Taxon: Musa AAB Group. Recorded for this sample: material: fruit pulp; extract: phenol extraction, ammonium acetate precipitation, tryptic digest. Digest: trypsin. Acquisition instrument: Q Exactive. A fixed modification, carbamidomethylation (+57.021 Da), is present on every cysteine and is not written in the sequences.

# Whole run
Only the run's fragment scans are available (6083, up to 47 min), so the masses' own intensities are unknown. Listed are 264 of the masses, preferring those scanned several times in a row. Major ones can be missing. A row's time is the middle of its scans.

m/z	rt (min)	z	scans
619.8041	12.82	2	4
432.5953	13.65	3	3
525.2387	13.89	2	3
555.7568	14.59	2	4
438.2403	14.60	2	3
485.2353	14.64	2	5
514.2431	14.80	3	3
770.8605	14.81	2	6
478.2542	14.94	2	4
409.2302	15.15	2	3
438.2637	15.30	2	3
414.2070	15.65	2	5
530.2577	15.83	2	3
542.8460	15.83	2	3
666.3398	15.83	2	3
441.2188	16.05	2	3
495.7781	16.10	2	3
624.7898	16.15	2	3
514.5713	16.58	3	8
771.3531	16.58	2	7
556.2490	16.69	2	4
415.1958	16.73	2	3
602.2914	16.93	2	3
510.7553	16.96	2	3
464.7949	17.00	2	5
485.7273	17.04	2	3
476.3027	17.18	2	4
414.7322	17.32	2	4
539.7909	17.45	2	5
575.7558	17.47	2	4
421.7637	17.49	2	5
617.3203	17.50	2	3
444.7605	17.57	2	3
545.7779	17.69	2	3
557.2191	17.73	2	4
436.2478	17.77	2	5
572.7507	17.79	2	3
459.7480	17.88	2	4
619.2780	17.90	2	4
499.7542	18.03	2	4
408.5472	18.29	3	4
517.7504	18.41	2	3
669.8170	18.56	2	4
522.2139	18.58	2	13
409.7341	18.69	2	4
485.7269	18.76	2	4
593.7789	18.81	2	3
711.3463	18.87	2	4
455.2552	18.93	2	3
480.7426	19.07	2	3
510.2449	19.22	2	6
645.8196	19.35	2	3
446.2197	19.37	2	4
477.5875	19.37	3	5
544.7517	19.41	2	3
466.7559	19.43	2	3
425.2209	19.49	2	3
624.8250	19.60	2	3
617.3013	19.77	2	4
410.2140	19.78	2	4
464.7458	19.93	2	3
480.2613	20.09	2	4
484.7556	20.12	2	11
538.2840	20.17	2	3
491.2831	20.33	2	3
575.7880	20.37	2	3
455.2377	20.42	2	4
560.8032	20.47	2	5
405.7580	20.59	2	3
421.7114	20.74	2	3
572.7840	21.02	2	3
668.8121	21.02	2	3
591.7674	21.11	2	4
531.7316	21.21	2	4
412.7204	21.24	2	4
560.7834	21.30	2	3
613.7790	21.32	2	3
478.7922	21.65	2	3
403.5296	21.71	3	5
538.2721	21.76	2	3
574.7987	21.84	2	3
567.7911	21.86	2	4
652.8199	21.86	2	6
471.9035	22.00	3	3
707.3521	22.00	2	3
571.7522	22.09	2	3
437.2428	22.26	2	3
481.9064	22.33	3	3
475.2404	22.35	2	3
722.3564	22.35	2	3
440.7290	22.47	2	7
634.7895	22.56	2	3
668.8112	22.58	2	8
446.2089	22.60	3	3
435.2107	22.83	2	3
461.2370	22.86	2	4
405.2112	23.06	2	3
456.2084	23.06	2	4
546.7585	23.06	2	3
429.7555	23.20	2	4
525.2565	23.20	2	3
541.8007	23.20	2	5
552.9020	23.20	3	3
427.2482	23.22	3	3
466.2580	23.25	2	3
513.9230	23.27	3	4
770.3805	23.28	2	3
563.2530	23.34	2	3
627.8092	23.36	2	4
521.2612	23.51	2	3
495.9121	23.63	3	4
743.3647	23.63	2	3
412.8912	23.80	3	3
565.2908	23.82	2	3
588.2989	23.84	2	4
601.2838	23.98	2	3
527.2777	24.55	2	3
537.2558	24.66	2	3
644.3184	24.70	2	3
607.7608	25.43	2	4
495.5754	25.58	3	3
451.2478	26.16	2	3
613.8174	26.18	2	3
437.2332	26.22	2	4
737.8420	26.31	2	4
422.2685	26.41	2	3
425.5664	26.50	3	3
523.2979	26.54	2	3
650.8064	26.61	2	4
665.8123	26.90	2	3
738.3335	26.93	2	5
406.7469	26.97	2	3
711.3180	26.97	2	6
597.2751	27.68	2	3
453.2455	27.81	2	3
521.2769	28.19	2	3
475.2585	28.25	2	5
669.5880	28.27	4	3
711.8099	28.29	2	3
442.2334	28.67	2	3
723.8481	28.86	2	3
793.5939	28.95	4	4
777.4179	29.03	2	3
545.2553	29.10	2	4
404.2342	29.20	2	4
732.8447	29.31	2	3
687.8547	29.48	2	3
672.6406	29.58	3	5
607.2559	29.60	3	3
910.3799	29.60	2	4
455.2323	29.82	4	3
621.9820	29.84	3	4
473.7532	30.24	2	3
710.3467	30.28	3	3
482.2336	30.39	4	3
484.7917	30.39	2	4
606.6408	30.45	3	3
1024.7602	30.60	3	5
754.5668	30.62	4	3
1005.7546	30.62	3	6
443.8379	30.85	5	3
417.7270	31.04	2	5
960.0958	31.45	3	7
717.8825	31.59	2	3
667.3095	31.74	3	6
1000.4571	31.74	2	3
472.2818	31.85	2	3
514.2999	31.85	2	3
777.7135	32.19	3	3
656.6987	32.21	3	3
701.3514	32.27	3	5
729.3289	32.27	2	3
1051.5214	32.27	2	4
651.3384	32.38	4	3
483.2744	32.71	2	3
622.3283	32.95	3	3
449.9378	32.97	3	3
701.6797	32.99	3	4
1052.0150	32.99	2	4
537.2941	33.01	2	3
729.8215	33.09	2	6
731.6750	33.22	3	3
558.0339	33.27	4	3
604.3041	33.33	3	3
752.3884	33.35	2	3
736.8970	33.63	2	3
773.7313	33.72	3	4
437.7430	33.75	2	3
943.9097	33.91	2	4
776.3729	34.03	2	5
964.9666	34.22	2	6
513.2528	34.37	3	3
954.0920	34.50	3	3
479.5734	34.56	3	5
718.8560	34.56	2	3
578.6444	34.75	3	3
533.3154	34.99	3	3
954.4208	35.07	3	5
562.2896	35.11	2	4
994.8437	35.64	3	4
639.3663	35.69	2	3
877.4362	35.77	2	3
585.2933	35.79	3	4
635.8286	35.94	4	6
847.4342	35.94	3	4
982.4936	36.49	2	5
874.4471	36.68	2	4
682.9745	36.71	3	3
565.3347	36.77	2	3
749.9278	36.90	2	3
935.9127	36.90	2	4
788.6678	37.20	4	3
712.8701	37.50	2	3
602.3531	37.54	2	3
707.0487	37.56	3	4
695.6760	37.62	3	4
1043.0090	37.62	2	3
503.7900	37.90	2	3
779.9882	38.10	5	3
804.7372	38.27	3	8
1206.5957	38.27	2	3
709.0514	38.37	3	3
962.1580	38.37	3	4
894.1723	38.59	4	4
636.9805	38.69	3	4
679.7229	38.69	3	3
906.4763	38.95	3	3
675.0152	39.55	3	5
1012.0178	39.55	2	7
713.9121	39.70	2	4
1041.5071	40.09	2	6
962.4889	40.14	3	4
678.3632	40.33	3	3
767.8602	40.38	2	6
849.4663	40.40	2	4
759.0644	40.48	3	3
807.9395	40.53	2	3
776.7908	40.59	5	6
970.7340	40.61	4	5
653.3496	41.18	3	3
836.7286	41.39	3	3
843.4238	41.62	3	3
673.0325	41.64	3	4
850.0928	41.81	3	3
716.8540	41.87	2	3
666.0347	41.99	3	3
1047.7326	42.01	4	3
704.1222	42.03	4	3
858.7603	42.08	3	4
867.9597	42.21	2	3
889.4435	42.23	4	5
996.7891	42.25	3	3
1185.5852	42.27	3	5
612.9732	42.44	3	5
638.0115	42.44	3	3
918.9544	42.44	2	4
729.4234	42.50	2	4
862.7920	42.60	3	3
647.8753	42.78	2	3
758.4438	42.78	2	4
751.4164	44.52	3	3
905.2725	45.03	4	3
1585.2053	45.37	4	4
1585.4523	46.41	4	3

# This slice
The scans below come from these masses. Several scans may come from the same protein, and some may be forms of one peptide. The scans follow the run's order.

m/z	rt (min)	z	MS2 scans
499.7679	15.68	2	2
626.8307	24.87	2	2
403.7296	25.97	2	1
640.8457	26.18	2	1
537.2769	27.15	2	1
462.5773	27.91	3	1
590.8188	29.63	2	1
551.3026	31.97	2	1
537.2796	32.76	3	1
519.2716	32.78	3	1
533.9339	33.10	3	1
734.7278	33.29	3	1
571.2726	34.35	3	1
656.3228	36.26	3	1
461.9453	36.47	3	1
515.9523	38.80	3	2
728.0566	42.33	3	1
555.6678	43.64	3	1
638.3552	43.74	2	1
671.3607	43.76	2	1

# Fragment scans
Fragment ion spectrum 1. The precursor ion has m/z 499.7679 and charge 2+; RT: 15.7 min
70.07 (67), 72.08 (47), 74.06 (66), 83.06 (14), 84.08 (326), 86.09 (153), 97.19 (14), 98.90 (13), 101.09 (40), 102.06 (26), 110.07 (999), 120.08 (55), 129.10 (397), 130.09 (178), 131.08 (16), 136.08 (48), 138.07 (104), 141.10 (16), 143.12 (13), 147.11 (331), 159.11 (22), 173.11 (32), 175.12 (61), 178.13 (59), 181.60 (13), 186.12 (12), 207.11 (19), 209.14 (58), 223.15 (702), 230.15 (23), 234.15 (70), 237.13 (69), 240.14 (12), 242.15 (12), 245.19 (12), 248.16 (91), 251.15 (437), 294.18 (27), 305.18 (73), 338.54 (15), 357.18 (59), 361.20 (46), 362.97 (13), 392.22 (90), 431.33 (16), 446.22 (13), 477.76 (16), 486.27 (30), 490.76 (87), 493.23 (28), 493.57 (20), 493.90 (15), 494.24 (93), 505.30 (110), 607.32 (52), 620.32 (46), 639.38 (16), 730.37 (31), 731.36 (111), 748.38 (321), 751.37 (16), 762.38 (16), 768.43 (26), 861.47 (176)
Labelled peaks:
- y1 +K, 147.11
- y2 +T, 248.16
- y3 +G, 305.18
- y4 +S, 392.22
- y5 +I, 505.30
- y6 +D, 620.32
- y7 +Q, 748.38
- y8 +I, 861.47
- b2 +HI, 251.15
- b4 +QD, 494.24
- b5 +I, 607.32
- b7 +SG, 751.37
- y1-H2O, 129.10
- y1-NH3, 130.09
- y2-H2O, 230.15
- y7-H2O, 730.37
- y7-NH3, 731.36
- b3-H2O, 361.20
- a2, 223.15
- p-H2O++, 490.76
- internal-IQ, 242.15
- internal-IQD, 357.18
- Imm-T, 74.06
- Imm-H, 110.07
Candidate: HIQDISGTK (confidence 99%)

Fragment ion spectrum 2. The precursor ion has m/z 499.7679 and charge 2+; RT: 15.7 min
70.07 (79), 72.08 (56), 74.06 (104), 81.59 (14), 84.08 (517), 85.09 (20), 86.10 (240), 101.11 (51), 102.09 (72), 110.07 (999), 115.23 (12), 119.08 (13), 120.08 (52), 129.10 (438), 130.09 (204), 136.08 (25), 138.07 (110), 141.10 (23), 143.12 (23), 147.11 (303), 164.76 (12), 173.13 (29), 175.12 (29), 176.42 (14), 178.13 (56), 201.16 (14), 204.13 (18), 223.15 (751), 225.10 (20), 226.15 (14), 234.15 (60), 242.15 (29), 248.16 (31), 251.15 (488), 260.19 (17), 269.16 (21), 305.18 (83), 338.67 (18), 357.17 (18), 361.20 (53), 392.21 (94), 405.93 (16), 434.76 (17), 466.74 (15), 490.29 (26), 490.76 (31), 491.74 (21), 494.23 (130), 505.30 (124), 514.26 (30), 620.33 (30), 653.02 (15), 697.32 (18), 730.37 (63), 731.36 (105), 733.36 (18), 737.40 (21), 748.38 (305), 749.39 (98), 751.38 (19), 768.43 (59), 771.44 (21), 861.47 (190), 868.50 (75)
The same precursor as scan 1 and at about the same time. Shared peaks include scan 1's y1, y2, y3, y4, y5, y6, y7 and y8.
Labelled peaks:
- y1 +K, 147.11
- y2 +T, 248.16
- y3 +G, 305.18
- y4 +S, 392.21
- y5 +I, 505.30
- y6 +D, 620.33
- y7 +Q, 748.38
- y8 +I, 861.47
- b2 +HI, 251.15
- b4 +QD, 494.23
- b7 +ISG, 751.38
- y1-H2O, 129.10
- y1-NH3, 130.09
- y7-H2O, 730.37
- y7-NH3, 731.36
- b3-H2O, 361.20
- b6-H2O++, 338.67
- b7-H2O, 733.36
- a2, 223.15
- p-H2O++, 490.76
- internal-IQ, 242.15
- internal-IQD, 357.17
- Imm-T, 74.06
- Imm-L/I, 86.10
- Imm-K, 101.11
- Imm-H, 110.07
Candidate: HIQDISGTK (confidence 99%)

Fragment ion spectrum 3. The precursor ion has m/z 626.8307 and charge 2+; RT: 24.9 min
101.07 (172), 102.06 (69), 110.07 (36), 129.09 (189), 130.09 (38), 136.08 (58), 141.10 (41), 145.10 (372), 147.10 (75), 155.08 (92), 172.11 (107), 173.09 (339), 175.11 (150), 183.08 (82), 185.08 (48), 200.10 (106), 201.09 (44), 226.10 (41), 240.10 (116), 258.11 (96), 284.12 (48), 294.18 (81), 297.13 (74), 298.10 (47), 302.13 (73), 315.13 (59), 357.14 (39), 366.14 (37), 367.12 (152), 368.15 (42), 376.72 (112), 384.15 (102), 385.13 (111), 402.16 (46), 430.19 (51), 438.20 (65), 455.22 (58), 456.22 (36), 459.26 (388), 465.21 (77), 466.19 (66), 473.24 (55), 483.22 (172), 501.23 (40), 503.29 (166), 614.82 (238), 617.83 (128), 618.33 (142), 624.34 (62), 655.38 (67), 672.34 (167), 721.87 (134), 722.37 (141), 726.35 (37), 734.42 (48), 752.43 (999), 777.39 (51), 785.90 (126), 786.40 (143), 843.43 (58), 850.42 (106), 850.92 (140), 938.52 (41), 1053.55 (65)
Labelled peaks:
- y4, 459.26
- y6 +PV, 655.38
- y7 +P, 752.43
- y7++, 376.72
- y9 +SV, 938.52
- y10 +D, 1053.55
- b2 +QA, 200.10
- b3 +D, 315.13
- b4 +S, 402.16
- b5 +V, 501.23
- y1-NH3, 130.09
- y7-H2O, 734.42
- b3-NH3, 298.10
- b4-H2O, 384.15
- b4-NH3, 385.13
- b5-H2O, 483.22
- b8-NH3, 777.39
- a1, 101.07
- a2, 172.11
- a5, 473.24
- p-H2O++, 617.83
- p-NH3++, 618.33
- internal-DSV-H2O, 284.12
- internal-DSV, 302.13
Candidate: QADSVPPVPSQK (confidence 99%)

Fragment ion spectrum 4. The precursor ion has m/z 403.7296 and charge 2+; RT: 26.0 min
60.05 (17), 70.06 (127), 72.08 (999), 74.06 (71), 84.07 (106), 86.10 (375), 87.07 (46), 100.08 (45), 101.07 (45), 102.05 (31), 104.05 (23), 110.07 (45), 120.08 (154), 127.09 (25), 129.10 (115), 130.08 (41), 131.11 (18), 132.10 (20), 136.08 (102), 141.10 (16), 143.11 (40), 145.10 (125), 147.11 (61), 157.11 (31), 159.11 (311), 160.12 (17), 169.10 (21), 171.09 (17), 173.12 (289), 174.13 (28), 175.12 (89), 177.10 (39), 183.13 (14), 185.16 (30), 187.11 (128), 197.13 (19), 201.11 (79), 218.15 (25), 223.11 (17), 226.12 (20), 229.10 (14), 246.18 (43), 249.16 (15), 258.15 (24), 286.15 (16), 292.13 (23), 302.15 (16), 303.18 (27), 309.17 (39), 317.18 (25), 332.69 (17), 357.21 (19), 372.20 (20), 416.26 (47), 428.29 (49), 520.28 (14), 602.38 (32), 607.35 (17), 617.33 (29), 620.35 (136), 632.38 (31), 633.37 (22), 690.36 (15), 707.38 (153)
Labelled peaks:
- y1 +R, 175.12
- y2 +Q, 303.18
- y3 +L, 416.26
- y5 +GF, 620.35
- y6 +S, 707.38
- b2 +VS, 187.11
- y2-NH3, 286.15
- b2-H2O, 169.10
- b3-H2O, 226.12
- internal-SGF, 292.13
- Imm-S, 60.05
- Imm-V, 72.08
- Imm-L/I, 86.10
- Imm-Q, 101.07
- Imm-F, 120.08
Candidate: VSGFLQR (confidence 99%)

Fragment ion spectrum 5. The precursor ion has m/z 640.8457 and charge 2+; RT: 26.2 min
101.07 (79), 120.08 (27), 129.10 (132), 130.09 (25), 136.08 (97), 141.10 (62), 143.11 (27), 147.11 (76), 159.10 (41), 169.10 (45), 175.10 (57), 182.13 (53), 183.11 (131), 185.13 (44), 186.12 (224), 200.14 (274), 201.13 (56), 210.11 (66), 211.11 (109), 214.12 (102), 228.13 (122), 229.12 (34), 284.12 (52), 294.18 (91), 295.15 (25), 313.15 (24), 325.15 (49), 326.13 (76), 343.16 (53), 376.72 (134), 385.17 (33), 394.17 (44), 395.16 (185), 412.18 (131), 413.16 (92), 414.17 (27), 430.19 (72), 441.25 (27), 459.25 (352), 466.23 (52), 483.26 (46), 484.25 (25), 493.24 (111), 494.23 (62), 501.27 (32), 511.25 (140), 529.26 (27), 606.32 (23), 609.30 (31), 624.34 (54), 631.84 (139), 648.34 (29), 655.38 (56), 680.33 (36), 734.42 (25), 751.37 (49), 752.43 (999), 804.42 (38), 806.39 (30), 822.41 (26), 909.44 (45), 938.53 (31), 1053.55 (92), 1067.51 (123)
Labelled peaks:
- y1 +K, 147.11
- y4 +PSQ, 459.25
- y6 +PV, 655.38
- y7 +P, 752.43
- y7++, 376.72
- y9 +SV, 938.53
- y10 +D, 1053.55
- b2 +QV, 228.13
- b3 +D, 343.16
- b4 +S, 430.19
- b5 +V, 529.26
- y1-NH3, 130.09
- y4-H2O, 441.25
- y7-H2O, 734.42
- b2-NH3, 211.11
- b3-H2O, 325.15
- b3-NH3, 326.13
- b4-H2O, 412.18
- b4-NH3, 413.16
- b5-H2O, 511.25
- b8-H2O, 804.42
- a1, 101.07
- a2, 200.14
- a5, 501.27
- p-H2O++, 631.84
- internal-VPP, 294.18
- internal-PSQ, 313.15
- internal-PPVPSQ, 606.32
Candidate: QVDSVPPVPSQK (confidence 99%)

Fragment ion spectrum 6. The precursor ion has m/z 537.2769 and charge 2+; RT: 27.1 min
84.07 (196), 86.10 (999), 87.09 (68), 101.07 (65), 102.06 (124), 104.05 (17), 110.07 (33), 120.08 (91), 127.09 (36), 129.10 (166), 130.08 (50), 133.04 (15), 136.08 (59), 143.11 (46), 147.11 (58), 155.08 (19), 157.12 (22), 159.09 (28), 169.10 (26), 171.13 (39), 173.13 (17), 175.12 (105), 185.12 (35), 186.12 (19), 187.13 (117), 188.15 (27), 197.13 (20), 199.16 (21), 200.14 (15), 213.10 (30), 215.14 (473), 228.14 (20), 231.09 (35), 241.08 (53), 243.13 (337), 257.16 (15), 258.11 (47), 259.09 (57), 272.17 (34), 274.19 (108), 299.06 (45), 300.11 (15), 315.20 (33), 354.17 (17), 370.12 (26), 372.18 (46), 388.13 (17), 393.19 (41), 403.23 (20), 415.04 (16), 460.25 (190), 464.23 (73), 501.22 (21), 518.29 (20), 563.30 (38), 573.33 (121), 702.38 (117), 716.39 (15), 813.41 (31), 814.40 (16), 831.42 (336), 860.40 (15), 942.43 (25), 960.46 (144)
Labelled peaks:
- y1 +R, 175.12
- y2 +V, 274.19
- y3 +E, 403.23
- y4 +G, 460.25
- y5 +L, 573.33
- y6 +E, 702.38
- y7 +E, 831.42
- y8 +E, 960.46
- b2 +IE, 243.13
- b3 +E, 372.18
- b4 +E, 501.22
- y2-NH3, 257.16
- y7-H2O, 813.41
- b3-H2O, 354.17
- a2, 215.14
- internal-EE-H2O, 241.08
- internal-EE, 259.09
- internal-EEE-H2O, 370.12
- internal-EEE, 388.13
- Imm-L/I, 86.10
- Imm-E, 102.06
Candidate: IEEELGEVR (confidence 99%)

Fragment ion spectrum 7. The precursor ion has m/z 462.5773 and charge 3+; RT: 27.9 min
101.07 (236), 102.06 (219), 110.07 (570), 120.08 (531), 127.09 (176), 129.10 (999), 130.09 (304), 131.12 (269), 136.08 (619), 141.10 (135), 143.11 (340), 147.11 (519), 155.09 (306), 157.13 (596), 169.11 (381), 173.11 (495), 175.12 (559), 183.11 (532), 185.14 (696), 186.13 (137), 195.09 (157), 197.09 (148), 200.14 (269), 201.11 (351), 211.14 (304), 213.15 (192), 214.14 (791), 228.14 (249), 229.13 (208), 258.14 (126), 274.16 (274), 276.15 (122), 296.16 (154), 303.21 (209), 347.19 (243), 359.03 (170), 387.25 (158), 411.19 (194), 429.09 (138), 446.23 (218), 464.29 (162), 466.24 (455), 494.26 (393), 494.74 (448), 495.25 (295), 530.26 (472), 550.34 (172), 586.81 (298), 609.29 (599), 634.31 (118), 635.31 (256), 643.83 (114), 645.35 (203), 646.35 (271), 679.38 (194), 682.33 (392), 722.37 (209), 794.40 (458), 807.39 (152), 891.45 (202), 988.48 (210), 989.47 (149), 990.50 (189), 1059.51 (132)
Labelled peaks:
- y1 +R, 175.12
- y4 +YIV, 550.34
- y5 +E, 679.38
- y6 +D, 794.40
- y7++ +H, 466.24
- y8 +G, 988.48
- y8++, 494.74
- y9++ +A, 530.26
- y10++ +L, 586.81
- y11++ +N, 643.83
- y11-NH3++, 635.31
- b2-NH3, 197.09
- Imm-E, 102.06
- Imm-H, 110.07
- Imm-Y, 136.08
Candidate: VNLAGHDEYIVR (confidence 99%)

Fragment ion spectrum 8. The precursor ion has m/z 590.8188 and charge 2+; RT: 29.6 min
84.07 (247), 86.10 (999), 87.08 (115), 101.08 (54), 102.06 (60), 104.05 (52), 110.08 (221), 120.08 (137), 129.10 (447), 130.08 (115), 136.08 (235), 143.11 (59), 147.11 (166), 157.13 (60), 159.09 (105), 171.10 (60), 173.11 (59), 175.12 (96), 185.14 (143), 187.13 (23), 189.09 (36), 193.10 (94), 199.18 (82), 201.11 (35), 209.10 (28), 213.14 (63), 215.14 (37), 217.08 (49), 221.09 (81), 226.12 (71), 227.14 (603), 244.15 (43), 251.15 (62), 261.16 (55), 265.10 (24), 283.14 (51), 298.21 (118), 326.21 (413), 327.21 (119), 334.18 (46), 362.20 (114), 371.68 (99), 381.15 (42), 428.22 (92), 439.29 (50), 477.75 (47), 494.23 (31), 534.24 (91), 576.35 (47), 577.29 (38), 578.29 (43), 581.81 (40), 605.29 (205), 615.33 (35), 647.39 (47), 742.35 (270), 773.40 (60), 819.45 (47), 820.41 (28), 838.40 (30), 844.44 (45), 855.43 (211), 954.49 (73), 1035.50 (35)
Labelled peaks:
- y1 +K, 147.11
- y2 +N, 261.16
- y3 +T, 362.20
- y5 +GD, 534.24
- y6 +A, 605.29
- y7 +H, 742.35
- y7++, 371.68
- y8 +L, 855.43
- y8++, 428.22
- y9 +V, 954.49
- y9++, 477.75
- b2 +(ac)-AL, 227.14
- b3 +V, 326.21
- b4 +L, 439.29
- b5 +H, 576.35
- b6 +A, 647.39
- b8 +GD, 819.45
- y1-H2O, 129.10
- y1-NH3, 130.08
- y8-NH3, 838.40
- a3, 298.21
- p-H2O++, 581.81
- internal-HA, 209.10
- internal-HAGD, 381.15
- Imm-L/I, 86.10
Candidate: (ac)-ALVLHAGDTNK (confidence 99%)

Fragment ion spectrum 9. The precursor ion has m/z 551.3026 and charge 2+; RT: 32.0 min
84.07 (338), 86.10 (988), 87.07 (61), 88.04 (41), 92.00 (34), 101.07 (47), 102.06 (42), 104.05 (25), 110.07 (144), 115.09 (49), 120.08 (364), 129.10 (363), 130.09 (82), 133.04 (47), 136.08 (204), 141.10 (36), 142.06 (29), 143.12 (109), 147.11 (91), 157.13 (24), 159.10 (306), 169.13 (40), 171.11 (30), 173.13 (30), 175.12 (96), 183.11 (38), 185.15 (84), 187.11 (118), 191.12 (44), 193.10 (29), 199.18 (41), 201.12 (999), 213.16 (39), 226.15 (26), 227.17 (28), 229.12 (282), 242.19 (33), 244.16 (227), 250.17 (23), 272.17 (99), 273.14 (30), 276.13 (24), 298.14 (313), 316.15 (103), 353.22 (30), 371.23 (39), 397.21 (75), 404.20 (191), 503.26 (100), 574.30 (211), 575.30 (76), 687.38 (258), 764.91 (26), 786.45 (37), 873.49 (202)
Labelled peaks:
- y1 +K, 147.11
- y2 +P, 244.16
- y3 +C, 404.20
- y4 +V, 503.26
- y5 +A, 574.30
- y6 +I, 687.38
- y7 +V, 786.45
- y8 +S, 873.49
- b2 +DI, 229.12
- b3 +S, 316.15
- y1-NH3, 130.09
- y2-H2O, 226.15
- b3-H2O, 298.14
- b4-H2O, 397.21
- a1, 88.04
- a2, 201.12
- internal-AV-CO, 143.12
- internal-AV, 171.11
- internal-VI, 213.16
- internal-SVIA, 371.23
- Imm-L/I, 86.10
- Imm-C(cam), 133.04
Candidate: DISVIAVCPK (confidence 99%)

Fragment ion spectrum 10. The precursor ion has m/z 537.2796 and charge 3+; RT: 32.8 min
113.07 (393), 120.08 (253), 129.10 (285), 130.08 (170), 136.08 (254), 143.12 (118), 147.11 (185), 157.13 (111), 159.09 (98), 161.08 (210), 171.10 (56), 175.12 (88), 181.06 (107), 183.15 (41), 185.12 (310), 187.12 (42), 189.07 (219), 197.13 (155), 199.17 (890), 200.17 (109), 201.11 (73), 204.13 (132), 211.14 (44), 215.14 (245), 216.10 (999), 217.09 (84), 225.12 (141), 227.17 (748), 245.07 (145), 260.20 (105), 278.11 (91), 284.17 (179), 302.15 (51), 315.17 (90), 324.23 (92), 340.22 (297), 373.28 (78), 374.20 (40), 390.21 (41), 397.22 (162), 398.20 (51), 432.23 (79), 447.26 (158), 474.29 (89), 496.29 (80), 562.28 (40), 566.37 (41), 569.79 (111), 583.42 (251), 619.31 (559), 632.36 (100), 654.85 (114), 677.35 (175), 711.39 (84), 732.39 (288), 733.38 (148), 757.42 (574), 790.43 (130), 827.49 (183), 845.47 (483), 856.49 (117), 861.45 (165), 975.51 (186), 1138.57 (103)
Labelled peaks:
- y1 +K, 147.11
- y6, 677.35
- y7 +L, 790.43
- y8 +A, 861.45
- y9 +N, 975.51
- y10 +Y, 1138.57
- y10++, 569.79
- y12++ +AV, 654.85
- y13++ +L, 711.39
- b2 +GM, 189.07
- b3 +L, 302.15
- a2, 161.08
- Imm-Y, 136.08
Candidate: GMLAVYNALSEEGKK (confidence 99%)

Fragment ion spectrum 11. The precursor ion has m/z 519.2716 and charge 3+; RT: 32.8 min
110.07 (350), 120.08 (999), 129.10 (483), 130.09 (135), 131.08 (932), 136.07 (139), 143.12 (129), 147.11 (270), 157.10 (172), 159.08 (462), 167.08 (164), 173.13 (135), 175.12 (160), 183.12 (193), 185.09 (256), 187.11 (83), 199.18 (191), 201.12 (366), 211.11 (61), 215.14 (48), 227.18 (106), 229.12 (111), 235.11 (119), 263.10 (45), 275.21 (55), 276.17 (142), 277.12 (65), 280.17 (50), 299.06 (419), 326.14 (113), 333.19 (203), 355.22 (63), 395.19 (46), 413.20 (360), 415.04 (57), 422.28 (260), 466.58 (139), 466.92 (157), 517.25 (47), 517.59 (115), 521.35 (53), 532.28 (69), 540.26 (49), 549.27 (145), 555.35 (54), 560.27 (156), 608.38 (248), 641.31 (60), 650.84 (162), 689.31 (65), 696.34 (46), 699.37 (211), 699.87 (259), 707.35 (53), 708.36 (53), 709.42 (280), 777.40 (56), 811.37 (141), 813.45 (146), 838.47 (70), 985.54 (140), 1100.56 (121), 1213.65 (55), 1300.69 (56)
Labelled peaks:
- y1 +K, 147.11
- y2 +K, 275.21
- y3 +F, 422.28
- y4 +V, 521.35
- y5 +S, 608.38
- y6 +T, 709.42
- y6++, 355.22
- y7 +E, 838.47
- y8 +F, 985.54
- y9 +D, 1100.56
- y10 +L, 1213.65
- y11 +S, 1300.69
- y11++, 650.84
- y12++ +P, 699.37
- y12+++, 466.58
- y1-H2O, 129.10
- b13-H2O++, 696.34
- a2, 131.08
- internal-PSLD, 413.20
- internal-PSLDF, 560.27
- internal-PSLDFE, 689.31
- Imm-F, 120.08
- y12+++ isotope, 466.92
- y12++ isotope, 699.87
Candidate: SAPSLDFETSVFKK (confidence 99%)

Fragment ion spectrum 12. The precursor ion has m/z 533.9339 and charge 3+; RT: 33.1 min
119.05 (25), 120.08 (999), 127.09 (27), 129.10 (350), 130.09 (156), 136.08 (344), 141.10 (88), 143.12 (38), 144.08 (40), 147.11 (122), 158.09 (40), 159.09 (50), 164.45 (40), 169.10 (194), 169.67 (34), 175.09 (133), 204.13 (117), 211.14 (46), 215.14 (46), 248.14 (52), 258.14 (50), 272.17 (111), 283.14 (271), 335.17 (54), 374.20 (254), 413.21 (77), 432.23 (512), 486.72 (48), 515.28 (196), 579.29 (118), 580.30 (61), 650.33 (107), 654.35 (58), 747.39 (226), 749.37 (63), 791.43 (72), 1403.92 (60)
Labelled peaks:
- y1 +K, 147.11
- y2 +G, 204.13
- y3 +M, 335.17
- y4 +P, 432.23
- y5 +F, 579.29
- y6 +A, 650.33
- y7 +P, 747.39
- y7++, 374.20
- y1-H2O, 129.10
- y1-NH3, 130.09
- a2, 283.14
- internal-PA-CO, 141.10
- internal-PA, 169.10
- internal-LP, 211.14
- internal-EK, 258.14
- Imm-F, 120.08
- Imm-Y, 136.08
Candidate: FYEKDGLPAFPMGK (confidence 99%)

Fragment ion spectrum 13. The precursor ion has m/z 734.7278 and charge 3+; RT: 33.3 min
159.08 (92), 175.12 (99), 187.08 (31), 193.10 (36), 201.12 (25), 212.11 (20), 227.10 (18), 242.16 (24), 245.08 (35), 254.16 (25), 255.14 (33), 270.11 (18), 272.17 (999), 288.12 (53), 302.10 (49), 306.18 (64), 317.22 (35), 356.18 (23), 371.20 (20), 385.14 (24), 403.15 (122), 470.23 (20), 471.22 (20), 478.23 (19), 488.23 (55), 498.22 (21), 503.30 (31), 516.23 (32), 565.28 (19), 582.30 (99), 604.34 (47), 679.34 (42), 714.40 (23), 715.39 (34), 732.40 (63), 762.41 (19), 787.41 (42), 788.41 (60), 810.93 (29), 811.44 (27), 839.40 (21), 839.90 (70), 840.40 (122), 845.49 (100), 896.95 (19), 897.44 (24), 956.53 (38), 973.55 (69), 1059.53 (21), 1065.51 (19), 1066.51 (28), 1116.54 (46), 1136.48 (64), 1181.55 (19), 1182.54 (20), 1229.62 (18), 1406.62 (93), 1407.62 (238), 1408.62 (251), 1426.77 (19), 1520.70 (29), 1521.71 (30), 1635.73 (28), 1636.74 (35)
Labelled peaks:
- y3 +GLK, 317.22
- y4 +W, 503.30
- y5 +T, 604.34
- y6 +Q, 732.40
- y7 +L, 845.49
- y8 +Q, 973.55
- y13, 1426.77
- y14++ +P, 762.41
- b3 +KNQ, 371.20
- b5 +PN, 582.30
- b6 +P, 679.34
- b10, 1059.53
- b11 +G, 1116.54
- b12 +L, 1229.62
- y6-H2O, 714.40
- y8-NH3, 956.53
Candidate: KNQPNPPPADGLQLQTWGLK (confidence 99%)

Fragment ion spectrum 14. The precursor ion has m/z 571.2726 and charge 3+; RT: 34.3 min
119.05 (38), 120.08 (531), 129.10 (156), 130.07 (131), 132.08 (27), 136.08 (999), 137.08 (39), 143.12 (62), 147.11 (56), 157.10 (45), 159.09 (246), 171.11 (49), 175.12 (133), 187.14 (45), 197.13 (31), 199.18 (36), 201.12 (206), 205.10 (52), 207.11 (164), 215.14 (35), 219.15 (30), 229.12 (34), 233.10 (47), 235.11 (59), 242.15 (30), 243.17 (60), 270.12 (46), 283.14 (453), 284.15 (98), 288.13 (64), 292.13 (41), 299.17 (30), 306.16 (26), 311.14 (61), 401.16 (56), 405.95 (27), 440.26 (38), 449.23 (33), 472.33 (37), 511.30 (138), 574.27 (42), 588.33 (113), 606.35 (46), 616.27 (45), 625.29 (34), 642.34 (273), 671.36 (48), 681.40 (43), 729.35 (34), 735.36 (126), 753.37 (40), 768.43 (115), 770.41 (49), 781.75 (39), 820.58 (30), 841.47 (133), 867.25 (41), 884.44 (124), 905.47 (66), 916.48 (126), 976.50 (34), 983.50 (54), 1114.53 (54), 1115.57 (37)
Labelled peaks:
- y1 +K, 147.11
- y5, 642.34
- y7 +NQ, 884.44
- y8 +V, 983.50
- b2 +YF, 311.14
- y6-NH3, 753.37
- a2, 283.14
- internal-TM-CO, 205.10
- internal-TM, 233.10
- internal-WT-H2O, 270.12
- internal-WT, 288.13
- Imm-F, 120.08
- Imm-Y, 136.08
- Imm-W, 159.09
- Imm-Y isotope, 137.08
Candidate: YFWTMVNQPNFHK (confidence 99%)
Looks chimeric with: YAGIM(ox)LWNR [z=2] - y1 175.12, b2 235.11, b3 292.13, y4 588.33, y5 735.36, y7 905.47, y8 976.50

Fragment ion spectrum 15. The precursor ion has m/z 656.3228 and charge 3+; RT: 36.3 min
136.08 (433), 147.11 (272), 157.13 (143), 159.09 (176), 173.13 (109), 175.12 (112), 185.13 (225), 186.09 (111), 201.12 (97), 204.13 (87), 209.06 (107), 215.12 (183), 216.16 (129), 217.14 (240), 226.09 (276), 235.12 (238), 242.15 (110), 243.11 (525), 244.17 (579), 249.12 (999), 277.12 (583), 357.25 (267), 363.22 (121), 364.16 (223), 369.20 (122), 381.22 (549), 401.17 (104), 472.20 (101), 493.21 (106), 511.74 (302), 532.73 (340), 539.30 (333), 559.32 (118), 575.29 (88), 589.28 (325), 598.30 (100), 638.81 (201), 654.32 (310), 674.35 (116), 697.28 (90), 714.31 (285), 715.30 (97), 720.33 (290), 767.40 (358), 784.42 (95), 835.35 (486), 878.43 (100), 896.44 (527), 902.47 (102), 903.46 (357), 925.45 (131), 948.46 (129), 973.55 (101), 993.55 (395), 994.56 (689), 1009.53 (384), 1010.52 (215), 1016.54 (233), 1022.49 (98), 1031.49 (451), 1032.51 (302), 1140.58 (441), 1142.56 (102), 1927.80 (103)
Labelled peaks:
- y1 +K, 147.11
- y3 +PH, 381.22
- y5 +GT, 539.30
- y6 +D, 654.32
- y7 +L, 767.40
- y8 +E, 896.44
- y9 +L, 1009.53
- y10 +M, 1140.58
- b7, 714.31
- y8-H2O, 878.43
- b7-NH3, 697.28
- internal-ADVD, 401.17
Candidate: NQADVDAIMLELDGTPHK (confidence 99%)

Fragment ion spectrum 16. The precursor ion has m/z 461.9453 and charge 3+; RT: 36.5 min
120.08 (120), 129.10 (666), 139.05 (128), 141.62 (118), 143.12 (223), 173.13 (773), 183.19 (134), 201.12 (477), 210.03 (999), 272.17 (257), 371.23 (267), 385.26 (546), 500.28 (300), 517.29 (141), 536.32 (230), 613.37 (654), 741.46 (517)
Labelled peaks:
- y2 +PR, 272.17
- y3 +I, 385.26
- y4 +D, 500.28
- y5 +I, 613.37
- y6 +K, 741.46
- y6++, 371.23
- b2 +LS, 201.12
- a2, 173.13
Candidate: LSLTDIKIDIPR (confidence 99%)

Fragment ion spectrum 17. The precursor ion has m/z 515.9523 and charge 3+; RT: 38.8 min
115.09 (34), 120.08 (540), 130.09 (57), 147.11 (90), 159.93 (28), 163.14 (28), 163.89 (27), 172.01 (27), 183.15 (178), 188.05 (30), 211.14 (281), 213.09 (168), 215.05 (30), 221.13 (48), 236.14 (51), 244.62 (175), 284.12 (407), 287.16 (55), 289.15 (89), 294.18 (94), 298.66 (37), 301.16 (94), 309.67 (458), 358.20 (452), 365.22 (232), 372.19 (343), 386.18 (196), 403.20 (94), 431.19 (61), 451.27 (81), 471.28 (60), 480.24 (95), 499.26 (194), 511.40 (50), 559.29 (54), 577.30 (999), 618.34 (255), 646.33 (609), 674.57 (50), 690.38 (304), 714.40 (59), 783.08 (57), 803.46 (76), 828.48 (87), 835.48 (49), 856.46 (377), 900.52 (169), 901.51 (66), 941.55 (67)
Labelled peaks:
- y1 +K, 147.11
- y2 +F, 294.18
- y3 +A, 365.22
- y4 +D, 480.24
- y5 +P, 577.30
- y5++, 289.15
- y6 +L, 690.38
- y7 +L, 803.46
- y8 +P, 900.52
- b4, 386.18
- b5 +L, 499.26
- b6 +F, 646.33
- b7++ +P, 372.19
- b8 +L, 856.46
- y1-NH3, 130.09
- y5-H2O, 559.29
- a6, 618.34
- a8, 828.48
- internal-PL-CO, 183.15
- internal-PL, 211.14
- internal-PD, 213.09
- internal-PDA, 284.12
- internal-PDAF, 431.19
- Imm-F, 120.08
Candidate: GGRDLFPLLPDAFK (confidence 99%)

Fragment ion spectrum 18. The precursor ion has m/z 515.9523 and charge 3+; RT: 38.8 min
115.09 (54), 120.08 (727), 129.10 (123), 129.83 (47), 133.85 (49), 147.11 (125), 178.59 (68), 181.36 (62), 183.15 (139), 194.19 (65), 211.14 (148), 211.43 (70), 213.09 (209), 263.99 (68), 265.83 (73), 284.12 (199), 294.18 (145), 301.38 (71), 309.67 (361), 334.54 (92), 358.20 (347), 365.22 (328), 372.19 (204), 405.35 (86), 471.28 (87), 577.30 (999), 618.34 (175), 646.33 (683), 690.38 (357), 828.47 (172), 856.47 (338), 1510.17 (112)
The same precursor as scan 17 and at about the same time. Recurring here: that scan's b6, b7++, b8, y1, y2, y3, y5 and y6.
Labelled peaks:
- y1 +K, 147.11
- y2 +F, 294.18
- y3 +A, 365.22
- y5 +PD, 577.30
- y6 +L, 690.38
- b6, 646.33
- b7++ +P, 372.19
- b8 +L, 856.47
- y1-H2O, 129.10
- a6, 618.34
- a8, 828.47
- internal-PL-CO, 183.15
- internal-PL, 211.14
- internal-PD, 213.09
- internal-PDA, 284.12
- Imm-F, 120.08
Candidate: GGRDLFPLLPDAFK (confidence 99%)

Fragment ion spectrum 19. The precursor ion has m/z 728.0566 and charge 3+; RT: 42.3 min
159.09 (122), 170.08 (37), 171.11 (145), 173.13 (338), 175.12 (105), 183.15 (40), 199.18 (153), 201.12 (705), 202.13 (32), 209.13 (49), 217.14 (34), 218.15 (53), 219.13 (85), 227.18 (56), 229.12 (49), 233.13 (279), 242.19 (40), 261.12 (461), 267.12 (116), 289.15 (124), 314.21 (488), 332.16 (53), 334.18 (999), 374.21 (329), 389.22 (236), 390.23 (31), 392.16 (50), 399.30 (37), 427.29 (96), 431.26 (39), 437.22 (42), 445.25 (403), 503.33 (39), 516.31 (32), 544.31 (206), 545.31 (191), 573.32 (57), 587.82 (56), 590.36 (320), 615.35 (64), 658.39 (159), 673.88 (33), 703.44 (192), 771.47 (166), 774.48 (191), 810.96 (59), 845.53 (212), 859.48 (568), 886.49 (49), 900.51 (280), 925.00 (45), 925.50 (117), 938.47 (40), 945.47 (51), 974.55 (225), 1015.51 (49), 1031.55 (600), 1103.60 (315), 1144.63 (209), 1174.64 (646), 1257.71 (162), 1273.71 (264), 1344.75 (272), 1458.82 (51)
Labelled peaks:
- y1 +R, 175.12
- y4 +SLK, 503.33
- y5 +S, 590.36
- y6 +I, 703.44
- y7 +A, 774.48
- y8 +A, 845.53
- y9 +E, 974.55
- y10 +E, 1103.60
- y11 +A, 1174.64
- y11++, 587.82
- y12 +V, 1273.71
- y13 +A, 1344.75
- y15++ +YL, 810.96
- y16++ +P, 859.48
- y17++ +M, 925.00
- b2 +LG, 171.11
- b3 +Y, 334.18
- internal-PYL, 374.21
- internal-YMP, 392.16
- internal-PYLA, 445.25
- internal-PYLAV, 544.31
- internal-PYLAVA, 615.35
Candidate: LGYMPYLAVAEEAAISSLKR (confidence 99%)

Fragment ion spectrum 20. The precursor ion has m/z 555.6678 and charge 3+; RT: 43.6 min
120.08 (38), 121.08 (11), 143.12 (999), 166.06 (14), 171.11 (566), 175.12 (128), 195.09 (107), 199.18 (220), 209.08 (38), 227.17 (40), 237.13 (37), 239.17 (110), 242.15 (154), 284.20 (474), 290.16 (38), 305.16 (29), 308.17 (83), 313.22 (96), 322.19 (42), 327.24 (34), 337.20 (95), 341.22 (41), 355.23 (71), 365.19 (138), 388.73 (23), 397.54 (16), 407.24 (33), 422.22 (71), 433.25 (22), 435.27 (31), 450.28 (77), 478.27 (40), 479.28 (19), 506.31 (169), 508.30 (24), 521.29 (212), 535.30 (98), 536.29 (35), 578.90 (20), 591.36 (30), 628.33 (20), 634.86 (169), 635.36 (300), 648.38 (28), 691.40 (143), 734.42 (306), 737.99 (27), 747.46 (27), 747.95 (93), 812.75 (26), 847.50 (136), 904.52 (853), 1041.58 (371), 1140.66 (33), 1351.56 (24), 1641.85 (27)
Labelled peaks:
- y1 +R, 175.12
- y2 +F, 322.19
- y3 +L, 435.27
- y4 +A, 506.31
- y5 +E, 635.36
- y6 +V, 734.42
- y7 +I, 847.50
- y8 +G, 904.52
- y9 +H, 1041.58
- y9++, 521.29
- y10 +V, 1140.66
- y12++ +GA, 634.86
- y13++ +L, 691.40
- y14++ +L, 747.95
- b2 +GI, 171.11
- b3 +L, 284.20
- y2-NH3, 305.16
- a2, 143.12
- internal-HG, 195.09
- internal-IL-CO, 199.18
- internal-IL, 227.17
- internal-VH, 237.13
- internal-LGA, 242.15
- internal-AVH, 308.17
- internal-LGAV, 341.22
- internal-LLGA, 355.23
- internal-GAVH, 365.19
- internal-VHGI, 407.24
- Imm-F, 120.08
Candidate: GILLGAVHGIVEALFR (confidence 99%)

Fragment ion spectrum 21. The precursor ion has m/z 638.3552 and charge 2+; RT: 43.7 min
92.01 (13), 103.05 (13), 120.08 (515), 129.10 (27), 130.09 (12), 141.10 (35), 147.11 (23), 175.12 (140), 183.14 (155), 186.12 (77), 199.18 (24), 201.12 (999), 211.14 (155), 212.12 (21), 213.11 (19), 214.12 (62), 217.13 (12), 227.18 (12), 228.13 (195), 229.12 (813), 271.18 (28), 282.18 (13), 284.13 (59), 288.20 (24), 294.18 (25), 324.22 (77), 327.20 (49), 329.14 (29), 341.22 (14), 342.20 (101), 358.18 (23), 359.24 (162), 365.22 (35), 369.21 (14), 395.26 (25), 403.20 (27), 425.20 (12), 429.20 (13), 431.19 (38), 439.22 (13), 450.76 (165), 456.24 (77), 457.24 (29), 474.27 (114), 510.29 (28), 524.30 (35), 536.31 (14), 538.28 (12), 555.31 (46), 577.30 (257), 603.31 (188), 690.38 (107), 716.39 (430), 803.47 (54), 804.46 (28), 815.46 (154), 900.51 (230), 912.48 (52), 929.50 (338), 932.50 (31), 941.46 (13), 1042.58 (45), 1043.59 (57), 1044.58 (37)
Relative to scan 17, the neutral mass is about 270.14 Da lighter. Recurring here: scan 17's y1, y2, y3, y5, y6, y7 and y8. Shifted by that mass: scan 17's b5 to 229.12 (b2 here).
Labelled peaks:
- y1 +K, 147.11
- y2 +F, 294.18
- y3 +A, 365.22
- y5 +PD, 577.30
- y6 +L, 690.38
- y7 +L, 803.47
- y8 +P, 900.51
- y8++, 450.76
- y9++ +F, 524.30
- b2 +DL, 229.12
- y1-H2O, 129.10
- y1-NH3, 130.09
- a2, 201.12
- internal-LL-CO, 199.18
- internal-LL, 227.18
- internal-PDAF, 431.19
- internal-PLLPD, 536.31
- Imm-F, 120.08
Candidate: DLFPLLPDAFK (confidence 99%)

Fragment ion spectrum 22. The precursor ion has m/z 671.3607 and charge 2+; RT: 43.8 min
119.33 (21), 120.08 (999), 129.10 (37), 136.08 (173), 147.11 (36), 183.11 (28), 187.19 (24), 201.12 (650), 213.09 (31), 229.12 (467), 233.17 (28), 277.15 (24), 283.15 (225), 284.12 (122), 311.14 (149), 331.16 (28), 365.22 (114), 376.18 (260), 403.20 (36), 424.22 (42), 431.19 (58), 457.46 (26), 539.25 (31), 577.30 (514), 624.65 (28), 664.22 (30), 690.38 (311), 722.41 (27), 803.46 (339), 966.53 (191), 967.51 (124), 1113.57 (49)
Labelled peaks:
- y1 +K, 147.11
- y3 +AF, 365.22
- y5 +PD, 577.30
- y6 +L, 690.38
- y7 +L, 803.46
- y8 +Y, 966.53
- b2 +DL, 229.12
- b3 +F, 376.18
- b4 +Y, 539.25
- y1-H2O, 129.10
- y2-NH3, 277.15
- a2, 201.12
- internal-PD, 213.09
- internal-FY-CO, 283.15
- internal-PDA, 284.12
- internal-FY, 311.14
- internal-LFY, 424.22
- internal-PDAF, 431.19
- Imm-F, 120.08
- Imm-Y, 136.08
Candidate: DLFYLLPDAFK (confidence 99%)

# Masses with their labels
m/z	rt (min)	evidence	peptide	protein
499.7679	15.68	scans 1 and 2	HIQDISGTK	phosphopyruvate hydratase (A0A804KJD1)
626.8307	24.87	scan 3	QADSVPPVPSQK	Elongation factor 1-gamma (A0A9E7HH22)
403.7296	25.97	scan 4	VSGFLQR	Elongation factor 1-gamma (A0A9E7HH22)
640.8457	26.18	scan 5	QVDSVPPVPSQK	a variant or close relative of Elongation factor 1-gamma (A0A9E7HH22)
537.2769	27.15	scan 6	IEEELGEVR	phosphopyruvate hydratase (A0A804KJD1)
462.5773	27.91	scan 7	VNLAGHDEYIVR	a variant or close relative of Ketol-acid reductoisomerase (A0A804JZX1)
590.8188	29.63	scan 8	(ac)-ALVLHAGDTNK	Elongation factor 1-gamma (A0A9E7HH22)
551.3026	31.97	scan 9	DISVIAVCPK	Ketol-acid reductoisomerase (A0A804JZX1)
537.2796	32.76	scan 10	GMLAVYNALSEEGKK	Ketol-acid reductoisomerase (A0A804JZX1)
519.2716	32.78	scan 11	SAPSLDFETSVFKK	Ketol-acid reductoisomerase (A0A804JZX1)
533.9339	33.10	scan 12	FYEKDGLPAFPMGK	Ketol-acid reductoisomerase (A0A804JZX1)
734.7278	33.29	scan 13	KNQPNPPPADGLQLQTWGLK	(wild Malaysian banana) hypothetical protein (A0A804I5H0)
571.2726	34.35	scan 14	YFWTMVNQPNFHK	Elongation factor 1-gamma (A0A9E7HH22)
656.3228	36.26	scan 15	NQADVDAIMLELDGTPHK	phosphopyruvate hydratase (A0A804KJD1)
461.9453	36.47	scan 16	LSLTDIKIDIPR	(wild Malaysian banana) hypothetical protein (A0A804L810)
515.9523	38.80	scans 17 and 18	GGRDLFPLLPDAFK	Ketol-acid reductoisomerase (A0A804JZX1)
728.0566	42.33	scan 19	LGYMPYLAVAEEAAISSLKR	a variant or close relative of Elongation factor 1-gamma (A0A9E7HH22)
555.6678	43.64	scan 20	GILLGAVHGIVEALFR	Ketol-acid reductoisomerase (A0A804JZX1)
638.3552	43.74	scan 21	DLFPLLPDAFK	Ketol-acid reductoisomerase (A0A804JZX1)
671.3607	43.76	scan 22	DLFYLLPDAFK	a variant or close relative of Ketol-acid reductoisomerase (A0A804JZX1)

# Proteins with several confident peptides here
- Scans 1, 2, 6 and 15: 3 peptides of phosphopyruvate hydratase (GSMUA_232370.1, A0A804KJD1, Musa acuminata). These scans cover residues 131-148, 178-186 and 460-468 of its 477 residues.
- Scans 3, 4, 5, 8, 14 and 19: 6 peptides of Elongation factor 1-gamma (MUK42_12909, A0A9E7HH22, Musa troglodytarum) or of its close relatives.
- Scans 7, 9, 10, 11, 12, 17, 18, 20, 21 and 22: 9 peptides of Ketol-acid reductoisomerase (GSMUA_28570.1, A0A804JZX1, Musa acuminata) or of its close relatives.